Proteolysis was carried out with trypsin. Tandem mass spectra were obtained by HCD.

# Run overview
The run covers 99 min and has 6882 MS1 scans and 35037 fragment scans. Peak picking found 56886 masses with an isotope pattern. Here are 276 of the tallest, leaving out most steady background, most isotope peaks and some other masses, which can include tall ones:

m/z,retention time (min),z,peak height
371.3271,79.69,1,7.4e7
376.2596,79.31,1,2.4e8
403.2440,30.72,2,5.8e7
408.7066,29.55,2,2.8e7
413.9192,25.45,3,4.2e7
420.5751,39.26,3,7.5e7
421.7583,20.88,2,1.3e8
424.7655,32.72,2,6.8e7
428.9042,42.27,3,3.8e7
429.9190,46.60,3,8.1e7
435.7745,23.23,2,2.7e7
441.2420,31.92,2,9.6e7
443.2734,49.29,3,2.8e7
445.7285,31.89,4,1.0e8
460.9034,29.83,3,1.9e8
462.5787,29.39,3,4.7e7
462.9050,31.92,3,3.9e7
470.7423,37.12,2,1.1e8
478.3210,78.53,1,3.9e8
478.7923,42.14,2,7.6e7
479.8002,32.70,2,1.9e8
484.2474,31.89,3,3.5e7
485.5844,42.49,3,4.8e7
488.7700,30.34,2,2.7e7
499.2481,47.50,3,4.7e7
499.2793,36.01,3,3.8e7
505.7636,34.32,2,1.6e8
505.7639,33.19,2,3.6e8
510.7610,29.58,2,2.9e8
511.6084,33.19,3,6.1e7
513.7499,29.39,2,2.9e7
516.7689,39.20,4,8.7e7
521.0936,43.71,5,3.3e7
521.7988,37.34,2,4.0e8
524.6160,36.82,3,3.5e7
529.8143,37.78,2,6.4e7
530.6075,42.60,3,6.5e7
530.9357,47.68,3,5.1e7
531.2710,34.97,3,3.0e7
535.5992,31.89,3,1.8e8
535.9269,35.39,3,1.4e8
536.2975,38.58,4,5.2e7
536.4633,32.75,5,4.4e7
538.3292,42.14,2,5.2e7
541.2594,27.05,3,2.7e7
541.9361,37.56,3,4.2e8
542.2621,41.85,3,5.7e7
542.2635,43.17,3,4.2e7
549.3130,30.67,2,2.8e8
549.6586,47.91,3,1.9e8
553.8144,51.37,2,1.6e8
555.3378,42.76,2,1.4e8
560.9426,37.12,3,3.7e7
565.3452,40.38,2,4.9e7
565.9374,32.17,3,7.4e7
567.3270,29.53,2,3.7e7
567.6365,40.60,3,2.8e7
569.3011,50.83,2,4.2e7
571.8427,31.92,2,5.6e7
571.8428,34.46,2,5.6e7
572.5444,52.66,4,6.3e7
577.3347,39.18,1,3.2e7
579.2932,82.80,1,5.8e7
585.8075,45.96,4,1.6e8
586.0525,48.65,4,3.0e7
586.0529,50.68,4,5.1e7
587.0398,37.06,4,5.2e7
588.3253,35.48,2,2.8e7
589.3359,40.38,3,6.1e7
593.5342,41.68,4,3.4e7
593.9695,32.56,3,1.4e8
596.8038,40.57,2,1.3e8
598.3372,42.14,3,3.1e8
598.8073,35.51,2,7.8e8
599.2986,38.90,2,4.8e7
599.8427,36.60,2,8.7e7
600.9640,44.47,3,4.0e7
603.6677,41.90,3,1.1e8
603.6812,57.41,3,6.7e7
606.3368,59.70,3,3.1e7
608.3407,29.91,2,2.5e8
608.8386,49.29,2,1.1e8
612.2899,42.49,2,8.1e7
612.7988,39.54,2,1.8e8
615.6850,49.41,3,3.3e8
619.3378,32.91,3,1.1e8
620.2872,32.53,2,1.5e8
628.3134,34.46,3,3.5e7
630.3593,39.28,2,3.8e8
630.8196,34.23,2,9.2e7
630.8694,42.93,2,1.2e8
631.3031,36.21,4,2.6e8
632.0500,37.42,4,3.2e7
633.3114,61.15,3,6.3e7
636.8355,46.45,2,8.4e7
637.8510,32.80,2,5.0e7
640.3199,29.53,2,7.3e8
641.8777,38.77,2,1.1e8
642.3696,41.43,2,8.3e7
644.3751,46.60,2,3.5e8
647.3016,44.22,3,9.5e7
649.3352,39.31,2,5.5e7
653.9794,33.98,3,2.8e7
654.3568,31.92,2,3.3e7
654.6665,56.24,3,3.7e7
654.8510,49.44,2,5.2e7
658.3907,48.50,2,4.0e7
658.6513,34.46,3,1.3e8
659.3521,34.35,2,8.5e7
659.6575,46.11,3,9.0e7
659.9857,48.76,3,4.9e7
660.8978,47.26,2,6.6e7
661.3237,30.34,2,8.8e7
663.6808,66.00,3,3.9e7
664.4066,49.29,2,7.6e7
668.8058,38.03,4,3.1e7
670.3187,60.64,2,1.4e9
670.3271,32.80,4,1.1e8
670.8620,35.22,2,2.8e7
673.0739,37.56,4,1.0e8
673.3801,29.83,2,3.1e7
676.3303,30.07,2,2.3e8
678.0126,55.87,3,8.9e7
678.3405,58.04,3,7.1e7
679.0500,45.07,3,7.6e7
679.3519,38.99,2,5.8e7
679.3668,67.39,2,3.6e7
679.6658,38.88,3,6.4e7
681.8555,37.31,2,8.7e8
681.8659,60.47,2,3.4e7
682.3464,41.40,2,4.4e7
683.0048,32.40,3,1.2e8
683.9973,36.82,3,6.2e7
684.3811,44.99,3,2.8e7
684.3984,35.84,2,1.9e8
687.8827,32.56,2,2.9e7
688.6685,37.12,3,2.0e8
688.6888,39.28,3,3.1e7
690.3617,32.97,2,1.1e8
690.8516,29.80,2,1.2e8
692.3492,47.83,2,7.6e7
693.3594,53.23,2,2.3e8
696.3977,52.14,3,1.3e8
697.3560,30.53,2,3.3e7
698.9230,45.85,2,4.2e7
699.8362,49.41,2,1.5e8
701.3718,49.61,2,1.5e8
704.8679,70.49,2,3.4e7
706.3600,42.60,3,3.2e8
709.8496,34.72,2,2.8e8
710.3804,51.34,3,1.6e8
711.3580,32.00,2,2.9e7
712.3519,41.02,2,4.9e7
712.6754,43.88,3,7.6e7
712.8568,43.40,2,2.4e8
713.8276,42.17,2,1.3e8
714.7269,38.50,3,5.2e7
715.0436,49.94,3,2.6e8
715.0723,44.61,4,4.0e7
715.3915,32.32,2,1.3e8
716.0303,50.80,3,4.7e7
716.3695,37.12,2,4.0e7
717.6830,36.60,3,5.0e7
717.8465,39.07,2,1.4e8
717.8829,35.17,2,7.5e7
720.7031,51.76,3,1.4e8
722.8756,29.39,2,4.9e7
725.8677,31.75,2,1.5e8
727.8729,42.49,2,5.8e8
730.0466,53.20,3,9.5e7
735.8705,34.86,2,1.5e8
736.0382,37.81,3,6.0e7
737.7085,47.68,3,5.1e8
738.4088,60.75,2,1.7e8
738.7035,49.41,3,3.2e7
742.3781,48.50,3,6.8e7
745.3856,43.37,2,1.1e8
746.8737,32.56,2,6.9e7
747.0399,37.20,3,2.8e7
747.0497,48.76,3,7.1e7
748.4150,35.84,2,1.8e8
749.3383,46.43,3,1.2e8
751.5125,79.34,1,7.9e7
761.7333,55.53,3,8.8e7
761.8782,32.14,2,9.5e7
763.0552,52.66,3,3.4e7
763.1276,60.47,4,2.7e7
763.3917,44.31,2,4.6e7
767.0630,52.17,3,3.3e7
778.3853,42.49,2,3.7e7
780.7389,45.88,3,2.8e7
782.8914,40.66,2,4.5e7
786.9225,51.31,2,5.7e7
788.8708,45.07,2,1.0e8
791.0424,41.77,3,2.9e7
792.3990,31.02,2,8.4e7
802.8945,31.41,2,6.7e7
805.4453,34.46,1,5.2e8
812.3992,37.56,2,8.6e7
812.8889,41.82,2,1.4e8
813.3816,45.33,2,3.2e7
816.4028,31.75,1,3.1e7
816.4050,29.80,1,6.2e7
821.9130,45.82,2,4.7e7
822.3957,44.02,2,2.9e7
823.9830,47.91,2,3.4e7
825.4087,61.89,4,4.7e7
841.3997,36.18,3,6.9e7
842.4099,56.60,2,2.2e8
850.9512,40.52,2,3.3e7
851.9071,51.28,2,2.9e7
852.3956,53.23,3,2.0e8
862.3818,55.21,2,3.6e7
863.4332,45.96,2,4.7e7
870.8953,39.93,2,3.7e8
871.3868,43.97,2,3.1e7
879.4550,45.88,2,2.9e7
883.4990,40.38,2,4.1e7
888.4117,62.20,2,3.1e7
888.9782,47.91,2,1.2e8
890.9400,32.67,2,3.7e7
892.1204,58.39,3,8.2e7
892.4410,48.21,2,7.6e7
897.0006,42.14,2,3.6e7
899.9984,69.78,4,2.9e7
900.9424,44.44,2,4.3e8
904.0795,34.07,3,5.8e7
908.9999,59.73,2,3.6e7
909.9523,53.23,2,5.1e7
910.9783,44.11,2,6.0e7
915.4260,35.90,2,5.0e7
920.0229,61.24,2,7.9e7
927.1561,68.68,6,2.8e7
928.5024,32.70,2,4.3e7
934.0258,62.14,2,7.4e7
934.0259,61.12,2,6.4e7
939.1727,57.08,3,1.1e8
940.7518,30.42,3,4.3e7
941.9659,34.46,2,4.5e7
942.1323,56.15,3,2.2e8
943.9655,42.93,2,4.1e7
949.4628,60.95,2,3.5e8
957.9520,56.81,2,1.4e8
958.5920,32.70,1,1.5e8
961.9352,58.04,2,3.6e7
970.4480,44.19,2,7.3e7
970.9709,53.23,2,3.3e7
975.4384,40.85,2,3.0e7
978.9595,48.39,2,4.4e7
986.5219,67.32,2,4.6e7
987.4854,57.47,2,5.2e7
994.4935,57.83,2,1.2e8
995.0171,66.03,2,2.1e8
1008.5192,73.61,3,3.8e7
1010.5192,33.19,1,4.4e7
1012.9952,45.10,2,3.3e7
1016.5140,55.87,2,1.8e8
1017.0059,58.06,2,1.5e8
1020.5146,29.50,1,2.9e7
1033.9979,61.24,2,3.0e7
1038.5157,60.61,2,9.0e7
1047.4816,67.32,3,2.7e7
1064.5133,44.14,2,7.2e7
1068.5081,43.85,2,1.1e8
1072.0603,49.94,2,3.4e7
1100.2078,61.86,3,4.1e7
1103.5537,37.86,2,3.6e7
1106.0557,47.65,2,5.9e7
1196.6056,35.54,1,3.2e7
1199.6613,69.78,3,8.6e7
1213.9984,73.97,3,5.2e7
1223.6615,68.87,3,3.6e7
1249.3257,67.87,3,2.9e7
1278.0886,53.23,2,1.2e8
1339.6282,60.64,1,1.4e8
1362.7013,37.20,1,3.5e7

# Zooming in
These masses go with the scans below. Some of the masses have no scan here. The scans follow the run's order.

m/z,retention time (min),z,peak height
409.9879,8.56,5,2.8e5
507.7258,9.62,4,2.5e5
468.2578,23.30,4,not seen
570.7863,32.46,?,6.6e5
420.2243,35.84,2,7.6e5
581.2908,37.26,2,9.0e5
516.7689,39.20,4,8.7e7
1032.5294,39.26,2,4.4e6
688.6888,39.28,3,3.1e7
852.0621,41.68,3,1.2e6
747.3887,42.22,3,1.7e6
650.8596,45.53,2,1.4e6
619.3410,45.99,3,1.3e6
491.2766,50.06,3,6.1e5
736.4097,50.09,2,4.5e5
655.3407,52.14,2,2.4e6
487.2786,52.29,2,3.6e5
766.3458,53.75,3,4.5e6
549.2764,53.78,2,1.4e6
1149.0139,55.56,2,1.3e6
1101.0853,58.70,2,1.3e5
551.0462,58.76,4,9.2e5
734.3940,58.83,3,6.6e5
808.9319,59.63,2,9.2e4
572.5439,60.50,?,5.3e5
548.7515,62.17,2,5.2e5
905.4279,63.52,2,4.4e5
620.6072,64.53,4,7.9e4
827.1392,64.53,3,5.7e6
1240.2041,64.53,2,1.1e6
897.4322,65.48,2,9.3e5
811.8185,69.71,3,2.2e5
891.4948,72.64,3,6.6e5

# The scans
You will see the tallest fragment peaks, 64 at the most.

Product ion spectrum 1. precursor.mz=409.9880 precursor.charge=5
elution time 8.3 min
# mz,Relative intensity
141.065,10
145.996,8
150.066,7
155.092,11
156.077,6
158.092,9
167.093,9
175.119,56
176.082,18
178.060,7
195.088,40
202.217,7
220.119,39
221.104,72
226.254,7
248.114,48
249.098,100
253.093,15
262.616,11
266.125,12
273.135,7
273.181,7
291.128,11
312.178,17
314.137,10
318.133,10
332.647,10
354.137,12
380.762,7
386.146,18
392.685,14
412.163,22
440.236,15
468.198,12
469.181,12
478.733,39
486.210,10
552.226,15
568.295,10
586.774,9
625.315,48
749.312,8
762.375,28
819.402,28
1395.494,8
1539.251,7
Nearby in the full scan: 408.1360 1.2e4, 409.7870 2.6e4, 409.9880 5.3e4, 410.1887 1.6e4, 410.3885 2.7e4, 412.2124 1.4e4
Annotated peaks:
  175.119 y1
  312.178 y2
  440.236 y3
  568.295 y4
  625.315 y5
  762.375 y6
  819.402 y7
  478.733 y8(2+)
  586.774 y10(2+)
  266.125 b2
  486.210 b4
  158.092 y1-17
  248.114 b2-18
  249.098 b2-17
  412.163 b3-17
  468.198 b4-18
  469.181 b4-17
  167.093 internal-HG-28
  195.088 internal-HG
  253.093 internal-DH
Assignment: QHYGTTGGATDHGHGQQHR selected as M+1
Assignment confidence: confident, 99%
Competing matches: none found

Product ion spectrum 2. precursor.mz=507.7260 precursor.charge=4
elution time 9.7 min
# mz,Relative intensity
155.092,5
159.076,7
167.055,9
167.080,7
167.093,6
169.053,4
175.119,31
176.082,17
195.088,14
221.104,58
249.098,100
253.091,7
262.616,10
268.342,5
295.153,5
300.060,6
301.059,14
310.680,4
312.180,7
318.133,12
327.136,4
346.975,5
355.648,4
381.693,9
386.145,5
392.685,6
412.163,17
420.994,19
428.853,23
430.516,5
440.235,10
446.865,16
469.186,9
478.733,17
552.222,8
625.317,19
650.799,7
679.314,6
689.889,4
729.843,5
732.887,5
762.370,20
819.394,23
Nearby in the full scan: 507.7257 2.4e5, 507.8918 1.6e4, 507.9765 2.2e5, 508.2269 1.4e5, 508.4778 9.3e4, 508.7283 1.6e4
Annotated peaks:
  175.119 y1
  312.180 y2
  440.235 y3
  625.317 y5
  762.370 y6
  381.693 y6(2+)
  819.394 y7
  478.733 y8(2+)
  650.799 y12(2+)
  679.314 y13(2+)
  729.843 y14(2+)
  249.098 b2
  412.163 b3
  469.186 b4
  295.153 y2-17
  552.222 b5-18
  327.136 b6-18(2+)
  355.648 b7-18(2+)
  221.104 a2
  159.076 internal-GT
  167.093 internal-HG-28
  195.088 internal-HG
Assignment: [Gln->pyro-Glu]-QHYGTTGGATDHGHGQQHR
Assignment confidence: confident, 99%
Competing matches: none found

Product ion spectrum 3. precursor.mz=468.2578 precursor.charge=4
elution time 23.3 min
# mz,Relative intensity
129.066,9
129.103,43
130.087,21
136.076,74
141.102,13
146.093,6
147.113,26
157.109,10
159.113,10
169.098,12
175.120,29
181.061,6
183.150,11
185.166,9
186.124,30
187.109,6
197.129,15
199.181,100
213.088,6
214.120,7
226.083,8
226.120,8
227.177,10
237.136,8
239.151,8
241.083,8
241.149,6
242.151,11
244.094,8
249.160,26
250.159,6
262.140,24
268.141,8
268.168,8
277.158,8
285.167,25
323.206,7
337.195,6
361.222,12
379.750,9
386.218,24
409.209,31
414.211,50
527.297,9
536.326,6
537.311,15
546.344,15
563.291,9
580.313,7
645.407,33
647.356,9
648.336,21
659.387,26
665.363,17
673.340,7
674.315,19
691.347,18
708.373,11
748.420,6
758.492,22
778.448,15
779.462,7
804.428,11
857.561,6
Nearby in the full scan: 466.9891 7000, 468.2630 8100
Annotated peaks:
  175.120 y1
  361.222 y3
  546.344 y4
  645.407 y5
  323.206 y5(2+)
  758.492 y6
  379.750 y6(2+)
  857.561 y7
  285.167 b2
  414.211 b3
  527.297 b4
  157.109 y1-18
  268.141 b2-17
  386.218 a3
Assignment: RQEINEENVIVK[Carbamidomethyl]VSR
Assignment confidence: likely, 75%
Competing matches: none found

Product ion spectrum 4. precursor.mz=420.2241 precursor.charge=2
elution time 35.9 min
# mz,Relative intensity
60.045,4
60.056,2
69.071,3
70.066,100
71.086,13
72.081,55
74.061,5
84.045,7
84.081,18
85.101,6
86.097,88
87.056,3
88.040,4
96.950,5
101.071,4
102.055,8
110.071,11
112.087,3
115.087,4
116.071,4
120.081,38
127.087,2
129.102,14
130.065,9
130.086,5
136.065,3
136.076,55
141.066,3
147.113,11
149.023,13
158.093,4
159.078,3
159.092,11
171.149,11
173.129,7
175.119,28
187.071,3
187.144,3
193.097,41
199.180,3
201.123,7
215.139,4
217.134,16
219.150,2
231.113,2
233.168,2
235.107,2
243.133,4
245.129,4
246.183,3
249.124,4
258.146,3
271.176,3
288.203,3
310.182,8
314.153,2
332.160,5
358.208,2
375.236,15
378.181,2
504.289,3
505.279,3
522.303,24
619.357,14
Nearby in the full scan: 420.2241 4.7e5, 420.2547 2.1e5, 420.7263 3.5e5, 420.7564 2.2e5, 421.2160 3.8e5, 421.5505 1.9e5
Annotated peaks:
  175.119 y1
  288.203 y2
  375.236 y3
  522.303 y4
  619.357 y5
  310.182 y5(2+)
  158.093 y1-17
  271.176 y2-17
  358.208 y3-17
  504.289 y4-18
  505.279 y4-17
  193.097 a2
  173.129 internal-SL-28
  201.123 internal-SL
  217.134 internal-PF-28
  235.107 internal-FS
  245.129 internal-PF
  332.160 internal-PFS
  60.045 immonium S
  70.066 immonium P
  86.097 immonium L/I
  112.087 immonium R-17
  120.081 immonium F
  136.076 immonium Y
Assignment: GYPFSLR
Assignment confidence: probable, 85%
Competing matches: none found

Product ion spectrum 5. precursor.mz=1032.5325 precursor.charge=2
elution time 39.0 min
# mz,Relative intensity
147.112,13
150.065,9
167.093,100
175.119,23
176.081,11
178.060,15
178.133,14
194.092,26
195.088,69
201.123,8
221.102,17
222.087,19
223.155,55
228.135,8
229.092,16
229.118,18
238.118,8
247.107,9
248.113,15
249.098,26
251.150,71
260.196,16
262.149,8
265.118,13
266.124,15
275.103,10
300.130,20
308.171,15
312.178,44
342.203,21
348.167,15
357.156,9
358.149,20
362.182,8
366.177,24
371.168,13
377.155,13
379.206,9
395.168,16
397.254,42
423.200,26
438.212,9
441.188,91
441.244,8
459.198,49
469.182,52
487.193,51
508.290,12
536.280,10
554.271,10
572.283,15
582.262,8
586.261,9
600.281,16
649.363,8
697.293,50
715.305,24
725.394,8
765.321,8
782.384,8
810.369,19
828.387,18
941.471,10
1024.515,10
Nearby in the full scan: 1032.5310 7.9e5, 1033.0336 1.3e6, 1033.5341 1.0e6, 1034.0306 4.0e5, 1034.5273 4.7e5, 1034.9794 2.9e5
Annotated peaks:
  147.112 y1
  260.196 y2
  397.254 y3
  725.394 y6
  1024.515 y9
  487.193 b4
  600.281 b5
  715.305 b6
  828.387 b7
  941.471 b8
  508.290 y4-17
  275.103 b2-18
  469.182 b4-18
  582.262 b5-18
  697.293 b6-18
  810.369 b7-18
  265.118 a2
  459.198 a4
  572.283 a5
  300.130 internal-NNA
  308.171 internal-GHI
  342.203 internal-IDI
  358.149 internal-YGH
  366.177 internal-HID
  371.168 internal-NNAA
  377.155 internal-EQH-18
  379.206 internal-QHL
  395.168 internal-EQH
  423.200 internal-GHID
  441.244 internal-LVNN
Assignment: EYGHIDILVNNAAEQHLK
Assignment confidence: confident, 99%
Competing matches: none found

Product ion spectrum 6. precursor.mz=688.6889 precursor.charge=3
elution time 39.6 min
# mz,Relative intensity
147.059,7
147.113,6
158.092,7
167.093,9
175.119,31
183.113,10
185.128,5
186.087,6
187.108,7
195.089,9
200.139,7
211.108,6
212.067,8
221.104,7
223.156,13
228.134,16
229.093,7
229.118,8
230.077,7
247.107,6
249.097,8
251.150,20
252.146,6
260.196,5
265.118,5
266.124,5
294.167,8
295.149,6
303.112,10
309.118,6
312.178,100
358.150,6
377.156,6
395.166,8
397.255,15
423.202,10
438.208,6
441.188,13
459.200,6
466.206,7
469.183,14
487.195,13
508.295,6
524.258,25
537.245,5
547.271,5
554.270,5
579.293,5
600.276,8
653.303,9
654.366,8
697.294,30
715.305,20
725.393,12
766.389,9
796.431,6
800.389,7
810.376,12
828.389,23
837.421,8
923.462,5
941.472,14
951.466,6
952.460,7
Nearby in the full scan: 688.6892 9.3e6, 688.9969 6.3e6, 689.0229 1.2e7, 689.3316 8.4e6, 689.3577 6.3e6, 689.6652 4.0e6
The same neutral mass as scan 5, in a different charge state. The peaks in common include scan 5's b5, b6, b7, b8, y1, y2, y3 and y6.
Annotated peaks:
  147.113 y1
  260.196 y2
  397.255 y3
  725.393 y6
  796.431 y7
  487.195 b4
  600.276 b5
  715.305 b6
  828.389 b7
  941.472 b8
  469.183 b4-18
  697.294 b6-18
  810.376 b7-18
  923.462 b8-18
  265.118 a2
  459.200 a4
  800.389 a7
  358.150 internal-YGH
  377.156 internal-EQH-18
  395.166 internal-EQH
  466.206 internal-AEQH
Assignment: EYGHIDILVNNAAEQHLK
Assignment confidence: confident, 99%
Competing matches: none found

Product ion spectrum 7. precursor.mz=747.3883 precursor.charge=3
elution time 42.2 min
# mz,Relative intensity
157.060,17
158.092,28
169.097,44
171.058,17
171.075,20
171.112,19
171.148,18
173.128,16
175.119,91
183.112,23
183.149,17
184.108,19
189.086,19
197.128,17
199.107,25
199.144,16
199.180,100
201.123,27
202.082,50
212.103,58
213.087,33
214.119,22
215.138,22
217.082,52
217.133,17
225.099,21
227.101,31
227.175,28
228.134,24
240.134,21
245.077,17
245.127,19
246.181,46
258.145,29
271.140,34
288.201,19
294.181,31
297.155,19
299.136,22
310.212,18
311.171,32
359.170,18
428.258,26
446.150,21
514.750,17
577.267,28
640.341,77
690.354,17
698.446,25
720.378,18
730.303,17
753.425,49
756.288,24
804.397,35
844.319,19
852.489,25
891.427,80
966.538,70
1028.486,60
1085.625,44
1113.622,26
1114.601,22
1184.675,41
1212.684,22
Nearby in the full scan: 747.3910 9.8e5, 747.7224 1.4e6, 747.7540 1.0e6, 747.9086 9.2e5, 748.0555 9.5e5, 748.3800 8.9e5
Annotated peaks:
  175.119 y1
  577.267 y5
  690.354 y6
  804.397 y7
  891.427 y8
  1028.486 y9
  514.750 y9(2+)
  428.258 b4
  640.341 b6
  753.425 b7
  852.489 b8
  966.538 b9
  1212.684 b11
  158.092 y1-17
  245.127 y2-17
  359.170 y3-17
  1184.675 a11
Assignment: ASIRPDIVNFVHSNISNNSR
Assignment confidence: confident, 99%
Competing matches: none found

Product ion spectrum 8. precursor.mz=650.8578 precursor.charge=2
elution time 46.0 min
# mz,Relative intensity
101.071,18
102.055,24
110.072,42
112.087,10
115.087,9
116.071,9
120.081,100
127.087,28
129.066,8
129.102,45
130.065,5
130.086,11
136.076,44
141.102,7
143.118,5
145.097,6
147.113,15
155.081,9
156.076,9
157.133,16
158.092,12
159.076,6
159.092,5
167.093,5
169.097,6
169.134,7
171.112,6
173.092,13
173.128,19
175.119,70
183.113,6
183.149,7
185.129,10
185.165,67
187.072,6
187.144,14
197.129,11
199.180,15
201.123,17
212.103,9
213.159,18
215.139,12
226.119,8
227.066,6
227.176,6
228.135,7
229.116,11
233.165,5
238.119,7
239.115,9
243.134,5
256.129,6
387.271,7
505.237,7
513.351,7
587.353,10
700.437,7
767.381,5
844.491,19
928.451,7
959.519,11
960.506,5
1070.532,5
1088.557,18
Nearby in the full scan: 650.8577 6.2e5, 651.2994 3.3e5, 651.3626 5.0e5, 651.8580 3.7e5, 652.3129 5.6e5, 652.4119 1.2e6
Annotated peaks:
  175.119 y1
  387.271 y3
  587.353 y5
  700.437 y6
  844.491 y8
  959.519 y9
  1088.557 y10
  213.159 b2
  158.092 y1-17
  185.165 a2
  102.055 immonium E
  112.087 immonium R-17
Assignment: LVEDGSLAELVR
Assignment confidence: confident, 99%
Competing matches: none found

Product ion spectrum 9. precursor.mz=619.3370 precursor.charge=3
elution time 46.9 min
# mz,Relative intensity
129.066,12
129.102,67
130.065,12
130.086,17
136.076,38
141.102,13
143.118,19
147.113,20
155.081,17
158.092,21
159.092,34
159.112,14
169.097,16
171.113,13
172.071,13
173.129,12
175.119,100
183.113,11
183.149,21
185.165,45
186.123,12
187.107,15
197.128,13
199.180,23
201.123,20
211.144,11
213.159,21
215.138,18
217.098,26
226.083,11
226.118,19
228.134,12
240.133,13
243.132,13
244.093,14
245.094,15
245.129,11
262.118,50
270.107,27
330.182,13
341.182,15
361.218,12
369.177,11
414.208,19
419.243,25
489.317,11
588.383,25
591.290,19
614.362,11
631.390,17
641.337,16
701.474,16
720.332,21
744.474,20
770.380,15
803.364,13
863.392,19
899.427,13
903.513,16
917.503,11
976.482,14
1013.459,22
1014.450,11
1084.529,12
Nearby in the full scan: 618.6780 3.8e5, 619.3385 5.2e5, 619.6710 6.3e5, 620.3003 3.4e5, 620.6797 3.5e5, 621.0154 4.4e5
Annotated peaks:
  175.119 y1
  361.218 y3
  631.390 y5
  744.474 y6
  414.208 b3
  641.337 b5
  770.380 b6
  899.427 b7
  1013.459 b8
  158.092 y1-17
  245.129 y2-17
  614.362 y5-17
Assignment: RQEINEENVIVK[Carbamyl]VSR
Assignment confidence: possible, 60%
Competing matches: none found

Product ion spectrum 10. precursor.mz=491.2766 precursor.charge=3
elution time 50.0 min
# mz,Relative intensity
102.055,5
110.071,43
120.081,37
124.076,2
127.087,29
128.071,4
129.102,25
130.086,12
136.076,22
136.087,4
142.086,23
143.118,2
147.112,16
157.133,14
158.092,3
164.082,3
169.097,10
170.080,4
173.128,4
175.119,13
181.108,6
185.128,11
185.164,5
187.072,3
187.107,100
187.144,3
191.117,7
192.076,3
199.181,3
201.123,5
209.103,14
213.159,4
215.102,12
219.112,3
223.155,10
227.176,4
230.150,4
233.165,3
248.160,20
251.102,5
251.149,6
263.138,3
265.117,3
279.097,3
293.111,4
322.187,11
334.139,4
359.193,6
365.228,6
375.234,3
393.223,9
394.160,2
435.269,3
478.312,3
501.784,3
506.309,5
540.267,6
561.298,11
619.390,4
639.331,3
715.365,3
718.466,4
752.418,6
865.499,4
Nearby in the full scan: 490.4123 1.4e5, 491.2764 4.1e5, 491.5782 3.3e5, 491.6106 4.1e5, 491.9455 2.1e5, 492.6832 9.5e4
Annotated peaks:
  147.112 y1
  248.160 y2
  540.267 y4
  639.331 y5
  752.418 y6
  865.499 y7
  501.784 y8(2+)
  215.102 b2
  129.102 y1-18
  130.086 y1-17
  230.150 y2-18
  359.193 y3-18
  187.107 a2
  157.133 internal-AL-28
  181.108 internal-AH-28
  185.128 internal-AL
  185.164 internal-LV-28
  199.181 internal-IL-28
  209.103 internal-AH
  213.159 internal-LV
  223.155 internal-HI-28
  227.176 internal-IL
  251.149 internal-HI
  263.138 internal-VY
  265.117 internal-YE-28
  293.111 internal-YE
  322.187 internal-LAH
  393.223 internal-ALAH
  394.160 internal-YET
  435.269 internal-LAHI
  102.055 immonium E
  110.071 immonium H
  136.076 immonium Y
Assignment: DVALAHILVYETK
Assignment confidence: confident, 99%
Competing matches: none found

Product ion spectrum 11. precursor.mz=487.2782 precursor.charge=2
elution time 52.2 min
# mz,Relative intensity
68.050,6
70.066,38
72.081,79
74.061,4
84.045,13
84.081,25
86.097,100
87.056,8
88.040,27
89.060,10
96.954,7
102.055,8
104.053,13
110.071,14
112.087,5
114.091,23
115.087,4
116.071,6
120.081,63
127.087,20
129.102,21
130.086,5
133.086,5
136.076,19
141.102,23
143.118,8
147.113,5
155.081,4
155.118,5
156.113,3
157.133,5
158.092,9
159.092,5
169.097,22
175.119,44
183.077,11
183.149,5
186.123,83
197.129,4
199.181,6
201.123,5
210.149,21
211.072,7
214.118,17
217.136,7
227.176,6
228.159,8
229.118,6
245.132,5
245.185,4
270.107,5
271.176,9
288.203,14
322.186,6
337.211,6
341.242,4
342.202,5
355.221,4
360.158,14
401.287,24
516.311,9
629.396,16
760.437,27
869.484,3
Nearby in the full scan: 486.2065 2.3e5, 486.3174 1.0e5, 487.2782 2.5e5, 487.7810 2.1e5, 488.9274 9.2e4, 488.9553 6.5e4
Annotated peaks:
  175.119 y1
  288.203 y2
  401.287 y3
  516.311 y4
  629.396 y5
  760.437 y6
  214.118 b2
  158.092 y1-17
  271.176 y2-17
  87.056 a1
  186.123 a2
  199.181 internal-LL-28
  201.123 internal-LD-28
  217.136 internal-ML-28
  227.176 internal-LL
  229.118 internal-LD
  245.132 internal-ML
  342.202 internal-LDL
  360.158 internal-MLD
  72.081 immonium V
  86.097 immonium L/I
  88.040 immonium D
  104.053 immonium M
  112.087 immonium R-17
Assignment: NVMLDLLR
Assignment confidence: confident, 99%
Competing matches: none found

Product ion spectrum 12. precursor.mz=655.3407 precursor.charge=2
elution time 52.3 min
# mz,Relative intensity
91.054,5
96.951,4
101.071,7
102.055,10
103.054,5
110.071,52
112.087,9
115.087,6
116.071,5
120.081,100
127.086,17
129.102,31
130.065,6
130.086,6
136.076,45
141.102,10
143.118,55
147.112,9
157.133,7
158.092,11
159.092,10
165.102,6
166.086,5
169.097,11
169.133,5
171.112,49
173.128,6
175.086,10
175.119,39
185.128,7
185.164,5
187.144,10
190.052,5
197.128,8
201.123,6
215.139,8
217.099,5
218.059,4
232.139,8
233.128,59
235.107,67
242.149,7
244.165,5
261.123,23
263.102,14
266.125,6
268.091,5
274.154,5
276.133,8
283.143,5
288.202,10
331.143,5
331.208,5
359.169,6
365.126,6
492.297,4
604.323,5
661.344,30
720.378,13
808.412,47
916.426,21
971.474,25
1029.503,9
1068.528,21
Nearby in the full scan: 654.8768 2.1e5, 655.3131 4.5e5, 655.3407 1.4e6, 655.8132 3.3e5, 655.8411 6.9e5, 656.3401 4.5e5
Annotated peaks:
  175.119 y1
  232.139 y2
  331.208 y3
  604.323 y5
  661.344 y6
  808.412 y7
  971.474 y8
  1068.528 y9
  171.112 b2
  242.149 b3
  158.092 y1-17
  143.118 a2
  141.102 internal-AP-28
  157.133 internal-LA-28
  169.097 internal-AP
  185.128 internal-LA
  218.059 internal-GC[Carbamidomethyl]
  233.128 internal-PY-28
  261.123 internal-PY
  331.143 internal-GC[Carbamidomethyl]I
  365.126 internal-FGC[Carbamidomethyl]
  112.087 immonium R-17
  120.081 immonium F
  136.076 immonium Y
Assignment: GLAPYFGC[Carbamidomethyl]IVGR
Assignment confidence: confident, 99%
Competing matches: none found

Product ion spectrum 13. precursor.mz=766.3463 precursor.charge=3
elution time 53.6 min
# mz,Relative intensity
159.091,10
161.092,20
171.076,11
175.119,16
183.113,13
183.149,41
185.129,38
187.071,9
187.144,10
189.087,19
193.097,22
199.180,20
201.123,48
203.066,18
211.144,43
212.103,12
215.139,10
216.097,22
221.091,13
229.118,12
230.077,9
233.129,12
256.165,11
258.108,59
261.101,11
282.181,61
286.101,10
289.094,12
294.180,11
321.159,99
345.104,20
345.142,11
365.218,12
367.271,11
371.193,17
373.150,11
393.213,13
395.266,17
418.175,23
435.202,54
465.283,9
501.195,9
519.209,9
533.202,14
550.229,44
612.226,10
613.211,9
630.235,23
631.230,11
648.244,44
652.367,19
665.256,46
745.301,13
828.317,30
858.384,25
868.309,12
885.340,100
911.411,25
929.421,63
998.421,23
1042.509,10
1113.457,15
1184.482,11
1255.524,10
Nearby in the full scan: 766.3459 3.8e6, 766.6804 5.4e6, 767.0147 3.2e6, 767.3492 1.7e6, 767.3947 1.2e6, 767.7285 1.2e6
Annotated peaks:
  321.159 y2
  435.202 y3
  550.229 y4
  665.256 y5
  828.317 y6
  885.340 y7
  998.421 y8
  1113.457 y9
  1184.482 y10
  1255.524 y11
  189.087 b2
  519.209 b5
  648.244 b6
  745.301 b7
  858.384 b8
  929.421 b9
  1042.509 b10
  418.175 y3-17
  533.202 y4-17
  868.309 y7-17
  171.076 b2-18
  286.101 b3-18
  501.195 b5-18
  630.235 b6-18
  911.411 b9-18
  161.092 a2
  183.149 internal-PL-28
  185.129 internal-LA
  187.071 internal-AD
  193.097 internal-GY-28
  201.123 internal-DI-28
  203.066 internal-SD
  211.144 internal-PL
  216.097 internal-SQ
  221.091 internal-GY
  229.118 internal-DI
  230.077 internal-DN
  256.165 internal-AIA
  258.108 internal-QE
  261.101 internal-NC[Propionamide]-28
  282.181 internal-PLA
  289.094 internal-NC[Propionamide]
  345.104 internal-DDN
  345.142 internal-SQE
  371.193 internal-IAAD
  395.266 internal-PLAI
Assignment: TSDSQEPLAIAADIGYDDNC[Propionamide]K
Assignment confidence: likely, 75%
Competing matches: none found

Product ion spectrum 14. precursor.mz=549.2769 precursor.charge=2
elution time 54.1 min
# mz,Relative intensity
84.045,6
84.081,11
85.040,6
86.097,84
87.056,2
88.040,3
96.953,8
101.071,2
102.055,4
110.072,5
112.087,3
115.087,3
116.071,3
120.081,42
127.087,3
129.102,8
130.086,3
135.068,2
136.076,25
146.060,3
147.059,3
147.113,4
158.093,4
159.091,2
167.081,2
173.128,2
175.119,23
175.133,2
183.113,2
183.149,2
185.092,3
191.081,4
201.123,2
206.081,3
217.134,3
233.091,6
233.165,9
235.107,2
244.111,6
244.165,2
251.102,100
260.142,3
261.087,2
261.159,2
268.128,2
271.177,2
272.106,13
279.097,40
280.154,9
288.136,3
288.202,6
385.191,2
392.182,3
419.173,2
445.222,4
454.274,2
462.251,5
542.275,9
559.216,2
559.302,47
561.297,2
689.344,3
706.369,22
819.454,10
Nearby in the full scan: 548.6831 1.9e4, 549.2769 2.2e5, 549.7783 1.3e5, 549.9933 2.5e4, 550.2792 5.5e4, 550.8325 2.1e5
Annotated peaks:
  175.119 y1
  288.202 y2
  462.251 y3
  559.302 y4
  280.154 y4(2+)
  706.369 y5
  819.454 y6
  279.097 b2
  392.182 b3
  158.093 y1-17
  271.177 y2-17
  445.222 y3-17
  542.275 y4-17
  689.344 y5-17
  261.087 b2-18
  88.040 a1
  251.102 a2
  233.165 internal-LF-28
  244.111 internal-PC[Propionamide]-28
  260.142 internal-C[Propionamide]L-28
  261.159 internal-LF
  272.106 internal-PC[Propionamide]
  288.136 internal-C[Propionamide]L
  385.191 internal-PC[Propionamide]L
  419.173 internal-FPC[Propionamide]
  86.097 immonium L/I
  112.087 immonium R-17
  120.081 immonium F
  136.076 immonium Y
Assignment: DYLFPC[Propionamide]LR
Assignment confidence: probable, 90%
Competing matches: none found

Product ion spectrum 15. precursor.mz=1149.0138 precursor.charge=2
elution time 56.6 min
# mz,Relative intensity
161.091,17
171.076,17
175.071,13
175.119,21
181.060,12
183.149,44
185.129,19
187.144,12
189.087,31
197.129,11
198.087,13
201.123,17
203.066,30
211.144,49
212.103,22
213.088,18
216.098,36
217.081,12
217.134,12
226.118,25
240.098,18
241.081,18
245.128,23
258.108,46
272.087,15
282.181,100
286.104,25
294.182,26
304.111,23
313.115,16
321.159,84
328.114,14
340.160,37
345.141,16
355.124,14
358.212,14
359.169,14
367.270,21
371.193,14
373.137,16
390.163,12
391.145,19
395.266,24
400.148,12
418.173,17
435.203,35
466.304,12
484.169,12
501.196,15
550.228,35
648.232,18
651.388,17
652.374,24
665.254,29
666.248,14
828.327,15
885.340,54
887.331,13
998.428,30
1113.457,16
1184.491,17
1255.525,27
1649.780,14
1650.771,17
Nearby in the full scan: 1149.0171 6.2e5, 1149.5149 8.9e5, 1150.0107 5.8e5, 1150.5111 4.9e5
Annotated peaks:
  321.159 y2
  435.203 y3
  550.228 y4
  665.254 y5
  828.327 y6
  885.340 y7
  998.428 y8
  1113.457 y9
  1184.491 y10
  1255.525 y11
  1649.780 y15
  189.087 b2
  304.111 b3
  391.145 b4
  418.173 y3-17
  648.232 y5-17
  171.076 b2-18
  286.104 b3-18
  373.137 b4-18
  501.196 b5-18
  161.091 a2
  258.108 internal-AAD
  282.181 internal-PLA
  345.141 internal-SQE
  371.193 internal-IAAD
  395.266 internal-PLAI
  466.304 internal-PLAIA
  1650.771 y15 iso1
Assignment: TSDSQEPLAIAADIGYDDNC[Propionamide]K
Assignment confidence: likely, 75%
Competing matches: none found

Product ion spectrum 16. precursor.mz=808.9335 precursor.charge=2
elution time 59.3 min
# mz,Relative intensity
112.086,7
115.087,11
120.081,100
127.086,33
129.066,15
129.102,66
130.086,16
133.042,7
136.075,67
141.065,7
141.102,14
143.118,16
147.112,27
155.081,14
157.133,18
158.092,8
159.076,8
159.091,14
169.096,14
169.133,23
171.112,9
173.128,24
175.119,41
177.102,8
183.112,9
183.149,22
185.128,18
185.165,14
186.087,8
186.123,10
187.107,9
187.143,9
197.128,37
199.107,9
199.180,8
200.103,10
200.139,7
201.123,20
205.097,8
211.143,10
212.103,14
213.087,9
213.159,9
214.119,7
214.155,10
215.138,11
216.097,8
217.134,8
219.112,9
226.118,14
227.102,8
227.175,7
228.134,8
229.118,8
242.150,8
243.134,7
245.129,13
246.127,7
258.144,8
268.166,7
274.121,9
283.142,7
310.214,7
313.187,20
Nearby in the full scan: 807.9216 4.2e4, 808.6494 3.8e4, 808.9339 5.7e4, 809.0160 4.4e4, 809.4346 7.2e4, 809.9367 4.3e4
Annotated peaks:
  147.112 y1
  185.128 b2
  313.187 b3
  129.102 y1-18
  130.086 y1-17
  258.144 y2-18
  157.133 a2
  133.042 immonium C(cam)
Assignment: LAQLLC[Carbamidomethyl]LSLEEAEK
Assignment confidence: possible, 60%
Competing matches: none found

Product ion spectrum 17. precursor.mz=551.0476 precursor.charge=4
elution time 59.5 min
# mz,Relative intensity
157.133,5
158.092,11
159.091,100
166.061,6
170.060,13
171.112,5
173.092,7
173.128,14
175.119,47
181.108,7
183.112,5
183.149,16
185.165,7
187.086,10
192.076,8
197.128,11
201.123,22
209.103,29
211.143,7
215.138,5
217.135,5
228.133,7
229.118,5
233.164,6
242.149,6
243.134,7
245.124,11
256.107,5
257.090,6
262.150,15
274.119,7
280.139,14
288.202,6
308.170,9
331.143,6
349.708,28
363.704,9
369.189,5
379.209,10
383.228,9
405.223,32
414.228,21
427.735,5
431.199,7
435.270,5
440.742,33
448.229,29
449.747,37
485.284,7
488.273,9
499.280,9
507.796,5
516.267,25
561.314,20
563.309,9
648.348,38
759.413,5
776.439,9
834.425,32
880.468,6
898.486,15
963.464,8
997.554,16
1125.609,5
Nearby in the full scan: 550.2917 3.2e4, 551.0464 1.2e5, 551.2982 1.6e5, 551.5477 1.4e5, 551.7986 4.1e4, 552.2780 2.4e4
Annotated peaks:
  175.119 y1
  262.150 y2
  448.229 y3
  561.314 y4
  648.348 y5
  834.425 y6
  963.464 y7
  209.103 b2
  280.139 b3
  379.209 b4
  516.267 b5
  363.704 b7(2+)
  414.228 b8(2+)
  898.486 b9
  449.747 b9(2+)
  997.554 b10
  499.280 b10(2+)
  1125.609 b11
  563.309 b11(2+)
  158.092 y1-17
  245.124 y2-17
  431.199 y3-17
  405.223 b8-18(2+)
  880.468 b9-18
  440.742 b9-18(2+)
  181.108 a2
  488.273 a5
  171.112 internal-AV
  173.092 internal-TA
  173.128 internal-SL-28
  183.112 internal-SL-18
  183.149 internal-PI-28
  197.128 internal-IT-18
  201.123 internal-SL
  211.143 internal-PI
  215.138 internal-IT
  228.133 internal-VQ
  242.149 internal-QL
  243.134 internal-LE
  256.107 internal-WS-18
  274.119 internal-WS
  308.170 internal-HAV
  383.228 internal-PITA
  159.091 immonium W
Assignment: AHAVHPITAVQLEWSLWSR
Assignment confidence: probable, 90%
Competing matches: AHAVHPITAVQIEWSLWSR - unlikely, 5%
The I/L forms fit the peaks equally well.

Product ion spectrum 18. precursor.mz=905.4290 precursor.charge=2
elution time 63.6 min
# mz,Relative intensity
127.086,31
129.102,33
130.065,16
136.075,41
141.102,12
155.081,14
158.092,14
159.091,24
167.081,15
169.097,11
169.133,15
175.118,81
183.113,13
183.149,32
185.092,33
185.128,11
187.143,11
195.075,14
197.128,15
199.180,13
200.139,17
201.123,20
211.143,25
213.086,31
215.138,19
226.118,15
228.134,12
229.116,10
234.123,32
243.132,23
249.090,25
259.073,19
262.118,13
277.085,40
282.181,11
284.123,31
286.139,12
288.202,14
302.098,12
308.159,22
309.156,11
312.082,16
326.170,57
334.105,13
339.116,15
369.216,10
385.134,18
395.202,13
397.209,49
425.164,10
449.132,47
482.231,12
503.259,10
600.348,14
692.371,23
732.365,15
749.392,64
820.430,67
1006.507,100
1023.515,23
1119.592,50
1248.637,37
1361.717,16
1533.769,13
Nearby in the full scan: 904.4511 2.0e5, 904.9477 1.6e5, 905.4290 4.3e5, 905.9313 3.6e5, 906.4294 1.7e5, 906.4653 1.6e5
Annotated peaks:
  175.118 y1
  395.202 y3
  482.231 y4
  692.371 y6
  749.392 y7
  820.430 y8
  1006.507 y9
  1119.592 y10
  1248.637 y11
  1361.717 y12
  1533.769 y14
  277.085 b2
  334.105 b3
  449.132 b4
  158.092 y1-17
  732.365 y7-17
  213.086 b2-64
  259.073 b2-18
  385.134 b4-64
  249.090 a2
  127.086 internal-GP-28
  155.081 internal-GP
  183.113 internal-LS-18
  183.149 internal-PL-28
  201.123 internal-LS
  211.143 internal-PL
  215.138 internal-LE-28
  226.118 internal-AGP
  229.116 internal-DL
  243.132 internal-LE
  286.139 internal-GDL
  302.098 internal-EGD
  136.075 immonium Y
  159.091 immonium W
Assignment: M[Oxidation]EGDLEIWAGPLSGYR
Assignment confidence: confident, 99%
Competing matches: none found

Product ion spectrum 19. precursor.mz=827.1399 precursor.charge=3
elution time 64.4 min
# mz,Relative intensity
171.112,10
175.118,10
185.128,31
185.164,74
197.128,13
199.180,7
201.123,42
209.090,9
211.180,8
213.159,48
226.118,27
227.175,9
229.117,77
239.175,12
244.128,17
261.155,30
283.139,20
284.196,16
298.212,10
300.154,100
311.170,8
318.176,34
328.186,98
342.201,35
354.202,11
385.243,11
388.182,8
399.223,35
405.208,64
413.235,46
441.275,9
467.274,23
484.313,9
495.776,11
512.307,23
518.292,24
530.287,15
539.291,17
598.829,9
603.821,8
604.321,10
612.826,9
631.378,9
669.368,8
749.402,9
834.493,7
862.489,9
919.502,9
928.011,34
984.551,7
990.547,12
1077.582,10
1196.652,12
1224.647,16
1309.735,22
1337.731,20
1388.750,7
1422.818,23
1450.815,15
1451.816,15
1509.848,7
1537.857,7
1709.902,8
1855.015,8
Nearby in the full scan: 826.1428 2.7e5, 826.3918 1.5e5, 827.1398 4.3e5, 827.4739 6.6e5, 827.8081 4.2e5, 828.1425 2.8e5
Annotated peaks:
  261.155 y2
  318.176 y3
  405.208 y4
  518.292 y5
  631.378 y6
  1388.750 y13
  1855.015 y17
  928.011 y17(2+)
  984.551 y18(2+)
  213.159 b2
  328.186 b3
  512.307 b5
  244.128 y2-17
  388.182 y4-17
  919.502 y17-17(2+)
  185.164 a2
  484.313 a5
  283.139 internal-PGQ
  298.212 internal-LAI
  300.154 internal-DLA
  311.170 internal-PVN
  342.201 internal-LDL
  413.235 internal-LDLA
  467.274 internal-PVNR
Assignment: VLDLAIPVNRPGQLQSFLLSGNK
Assignment confidence: confident, 99%
Competing matches: none found

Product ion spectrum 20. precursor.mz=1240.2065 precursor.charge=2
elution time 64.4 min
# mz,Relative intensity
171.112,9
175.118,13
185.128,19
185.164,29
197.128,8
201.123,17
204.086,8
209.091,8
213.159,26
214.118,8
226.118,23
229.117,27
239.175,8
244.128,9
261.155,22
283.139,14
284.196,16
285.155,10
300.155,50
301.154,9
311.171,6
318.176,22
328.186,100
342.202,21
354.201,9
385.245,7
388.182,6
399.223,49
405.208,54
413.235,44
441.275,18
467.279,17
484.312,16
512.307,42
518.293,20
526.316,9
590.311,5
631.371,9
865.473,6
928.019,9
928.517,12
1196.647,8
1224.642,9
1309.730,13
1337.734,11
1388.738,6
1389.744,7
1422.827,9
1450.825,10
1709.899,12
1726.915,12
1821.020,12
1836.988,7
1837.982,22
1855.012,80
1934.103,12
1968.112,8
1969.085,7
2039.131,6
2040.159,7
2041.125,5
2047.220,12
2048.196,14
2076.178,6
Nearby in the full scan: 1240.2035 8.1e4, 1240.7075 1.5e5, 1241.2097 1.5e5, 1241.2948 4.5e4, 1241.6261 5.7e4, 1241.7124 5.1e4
The same neutral mass as scan 19, in a different charge state and at about the same time. Recurring here: scan 19's y2, y3, y4, y5, y6, y13, y17 and y17(2+).
Annotated peaks:
  261.155 y2
  318.176 y3
  405.208 y4
  518.293 y5
  631.371 y6
  865.473 y8
  1388.738 y13
  1855.012 y17
  928.019 y17(2+)
  1968.112 y18
  2039.131 y19
  213.159 b2
  328.186 b3
  441.275 b4
  512.307 b5
  244.128 y2-17
  301.154 y3-17
  388.182 y4-17
  1836.988 y17-18
  1837.982 y17-17
  185.164 a2
  484.312 a5
  185.128 internal-LA
  197.128 internal-PV
  201.123 internal-LS
  214.118 internal-VN
  229.117 internal-LD
  283.139 internal-PGQ
  300.155 internal-DLA
  311.171 internal-PVN
  342.202 internal-LDL
  928.517 y17(2+) iso1
  1389.744 y13 iso1
Assignment: VLDLAIPVNRPGQLQSFLLSGNK
Assignment confidence: confident, 99%
Competing matches: none found

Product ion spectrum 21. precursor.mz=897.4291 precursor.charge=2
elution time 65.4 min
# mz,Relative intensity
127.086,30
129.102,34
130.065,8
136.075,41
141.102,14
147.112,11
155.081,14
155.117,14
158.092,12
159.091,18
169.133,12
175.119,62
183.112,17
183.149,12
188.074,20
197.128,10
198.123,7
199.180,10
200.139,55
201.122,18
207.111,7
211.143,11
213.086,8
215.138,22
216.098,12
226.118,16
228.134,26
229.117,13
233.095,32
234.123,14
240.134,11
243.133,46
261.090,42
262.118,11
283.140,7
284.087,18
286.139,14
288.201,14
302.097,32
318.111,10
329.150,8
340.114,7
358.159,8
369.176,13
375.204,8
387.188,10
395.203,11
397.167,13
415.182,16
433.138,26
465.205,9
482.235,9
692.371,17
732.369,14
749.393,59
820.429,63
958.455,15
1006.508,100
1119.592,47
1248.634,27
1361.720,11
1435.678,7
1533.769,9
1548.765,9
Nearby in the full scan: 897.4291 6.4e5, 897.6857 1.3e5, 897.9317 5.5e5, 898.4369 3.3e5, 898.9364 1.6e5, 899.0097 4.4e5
Relative to scan 18, this peptide measures about 16.00 Da lighter. The peaks in common include scan 18's y6, y7, y8, y9, y10, y11, y12 and y14. Shifted by that mass: scan 18's b2 to 261.090, b3 to 318.111, b4 to 433.138.
Annotated peaks:
  175.119 y1
  395.203 y3
  482.235 y4
  692.371 y6
  749.393 y7
  820.429 y8
  1006.508 y9
  1119.592 y10
  1248.634 y11
  1361.720 y12
  1533.769 y14
  261.090 b2
  318.111 b3
  433.138 b4
  158.092 y1-17
  465.205 y4-17
  732.369 y7-17
  233.095 a2
  127.086 internal-GP-28
  155.081 internal-GP
  183.112 internal-LS-18
  183.149 internal-PL-28
  201.122 internal-LS
  211.143 internal-PL
  215.138 internal-LE-28
  226.118 internal-AGP
  229.117 internal-DL
  243.133 internal-LE
  284.087 internal-EGD-18
  286.139 internal-GDL
  302.097 internal-EGD
  358.159 internal-DLE
  415.182 internal-EGDL
  136.075 immonium Y
  159.091 immonium W
Assignment: MEGDLEIWAGPLSGYR
Assignment confidence: confident, 99%
Competing matches: none found

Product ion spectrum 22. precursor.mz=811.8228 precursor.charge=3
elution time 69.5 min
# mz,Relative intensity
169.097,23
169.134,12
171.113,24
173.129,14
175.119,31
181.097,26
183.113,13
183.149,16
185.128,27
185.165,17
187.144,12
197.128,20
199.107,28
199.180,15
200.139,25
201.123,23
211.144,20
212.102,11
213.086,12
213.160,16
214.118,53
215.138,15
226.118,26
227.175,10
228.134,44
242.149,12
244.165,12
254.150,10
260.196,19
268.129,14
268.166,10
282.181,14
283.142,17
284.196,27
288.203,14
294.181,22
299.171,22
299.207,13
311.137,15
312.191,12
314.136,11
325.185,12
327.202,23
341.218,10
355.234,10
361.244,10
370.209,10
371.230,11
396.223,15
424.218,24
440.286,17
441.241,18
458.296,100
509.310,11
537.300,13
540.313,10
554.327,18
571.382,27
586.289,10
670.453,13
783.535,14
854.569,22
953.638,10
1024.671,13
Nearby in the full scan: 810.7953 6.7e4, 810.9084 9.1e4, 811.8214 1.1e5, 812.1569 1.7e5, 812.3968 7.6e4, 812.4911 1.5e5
Annotated peaks: no ion series assigned
Assignment: none found

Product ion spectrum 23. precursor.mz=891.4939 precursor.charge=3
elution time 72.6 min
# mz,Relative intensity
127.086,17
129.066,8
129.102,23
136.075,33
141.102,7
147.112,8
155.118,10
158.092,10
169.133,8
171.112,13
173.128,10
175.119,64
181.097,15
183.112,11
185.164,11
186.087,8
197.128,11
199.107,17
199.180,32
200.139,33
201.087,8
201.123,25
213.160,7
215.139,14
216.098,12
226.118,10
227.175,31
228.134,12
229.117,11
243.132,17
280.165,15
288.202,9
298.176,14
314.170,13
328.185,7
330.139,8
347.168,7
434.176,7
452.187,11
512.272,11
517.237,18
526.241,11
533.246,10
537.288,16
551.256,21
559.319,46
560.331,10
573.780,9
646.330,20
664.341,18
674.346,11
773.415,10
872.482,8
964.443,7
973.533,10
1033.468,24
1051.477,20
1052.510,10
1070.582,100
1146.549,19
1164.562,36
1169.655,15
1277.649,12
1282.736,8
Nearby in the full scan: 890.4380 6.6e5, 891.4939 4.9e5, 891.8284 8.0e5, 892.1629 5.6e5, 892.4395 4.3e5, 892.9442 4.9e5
Annotated peaks:
  175.119 y1
  347.168 y3
  559.319 y5
  280.165 y5(2+)
  674.346 y6
  773.415 y7
  872.482 y8
  973.533 y9
  1070.582 y10
  1169.655 y11
  1282.736 y12
  201.087 b2
  452.187 b5
  551.256 b6
  664.341 b7
  964.443 b10
  1051.477 b11
  526.241 b11(2+)
  1164.562 b12
  1277.649 b13
  158.092 y1-17
  330.139 y3-17
  434.176 b5-18
  533.246 b6-18
  646.330 b7-18
  1033.468 b11-18
  517.237 b11-18(2+)
  1146.549 b12-18
  573.780 b12-18(2+)
  129.066 internal-AG
  169.133 internal-VP-28
  171.112 internal-IG
  173.128 internal-SL-28
  181.097 internal-PT-18
  183.112 internal-SL-18
  185.164 internal-VI-28
  186.087 internal-GQ
  197.128 internal-VP
  199.107 internal-PT
  199.180 internal-LI-28
  201.123 internal-SL
  213.160 internal-VI
  227.175 internal-LI
  229.117 internal-DL
  298.176 internal-VPT
  314.170 internal-VVD
  328.185 internal-VDL
  512.272 internal-PTVVD
Assignment: EAGGHVIGQDSLILLVPTVVDLVGDR
Assignment confidence: confident, 99%
Competing matches: none found

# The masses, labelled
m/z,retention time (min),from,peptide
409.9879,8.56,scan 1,QHYGTTGGATDHGHGQQHR selected as M+1
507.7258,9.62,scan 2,[Gln->pyro-Glu]-QHYGTTGGATDHGHGQQHR
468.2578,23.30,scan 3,RQEINEENVIVK[Carbamidomethyl]VSR (uncertain)
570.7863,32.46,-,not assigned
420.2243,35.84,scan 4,GYPFSLR
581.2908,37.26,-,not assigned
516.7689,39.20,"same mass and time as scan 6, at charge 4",EYGHIDILVNNAAEQHLK
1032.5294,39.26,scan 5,EYGHIDILVNNAAEQHLK
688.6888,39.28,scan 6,EYGHIDILVNNAAEQHLK
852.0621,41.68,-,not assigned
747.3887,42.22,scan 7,ASIRPDIVNFVHSNISNNSR
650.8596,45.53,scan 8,LVEDGSLAELVR
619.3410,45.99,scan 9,RQEINEENVIVK[Carbamyl]VSR (uncertain)
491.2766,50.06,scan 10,DVALAHILVYETK
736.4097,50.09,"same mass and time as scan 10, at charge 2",DVALAHILVYETK
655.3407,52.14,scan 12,GLAPYFGC[Carbamidomethyl]IVGR
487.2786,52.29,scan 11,NVMLDLLR
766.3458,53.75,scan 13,TSDSQEPLAIAADIGYDDNC[Propionamide]K (uncertain)
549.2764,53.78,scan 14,DYLFPC[Propionamide]LR
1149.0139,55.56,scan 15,TSDSQEPLAIAADIGYDDNC[Propionamide]K (uncertain)
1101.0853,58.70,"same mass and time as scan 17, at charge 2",AHAVHPITAVQLEWSLWSR
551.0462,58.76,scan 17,AHAVHPITAVQLEWSLWSR
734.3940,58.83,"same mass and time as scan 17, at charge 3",AHAVHPITAVQLEWSLWSR
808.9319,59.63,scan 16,LAQLLC[Carbamidomethyl]LSLEEAEK (uncertain)
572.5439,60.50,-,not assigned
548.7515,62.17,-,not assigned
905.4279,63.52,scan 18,M[Oxidation]EGDLEIWAGPLSGYR
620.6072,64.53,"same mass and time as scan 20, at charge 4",VLDLAIPVNRPGQLQSFLLSGNK
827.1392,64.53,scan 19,VLDLAIPVNRPGQLQSFLLSGNK
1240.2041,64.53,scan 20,VLDLAIPVNRPGQLQSFLLSGNK
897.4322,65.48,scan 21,MEGDLEIWAGPLSGYR
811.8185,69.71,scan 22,not assigned
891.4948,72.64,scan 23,EAGGHVIGQDSLILLVPTVVDLVGDR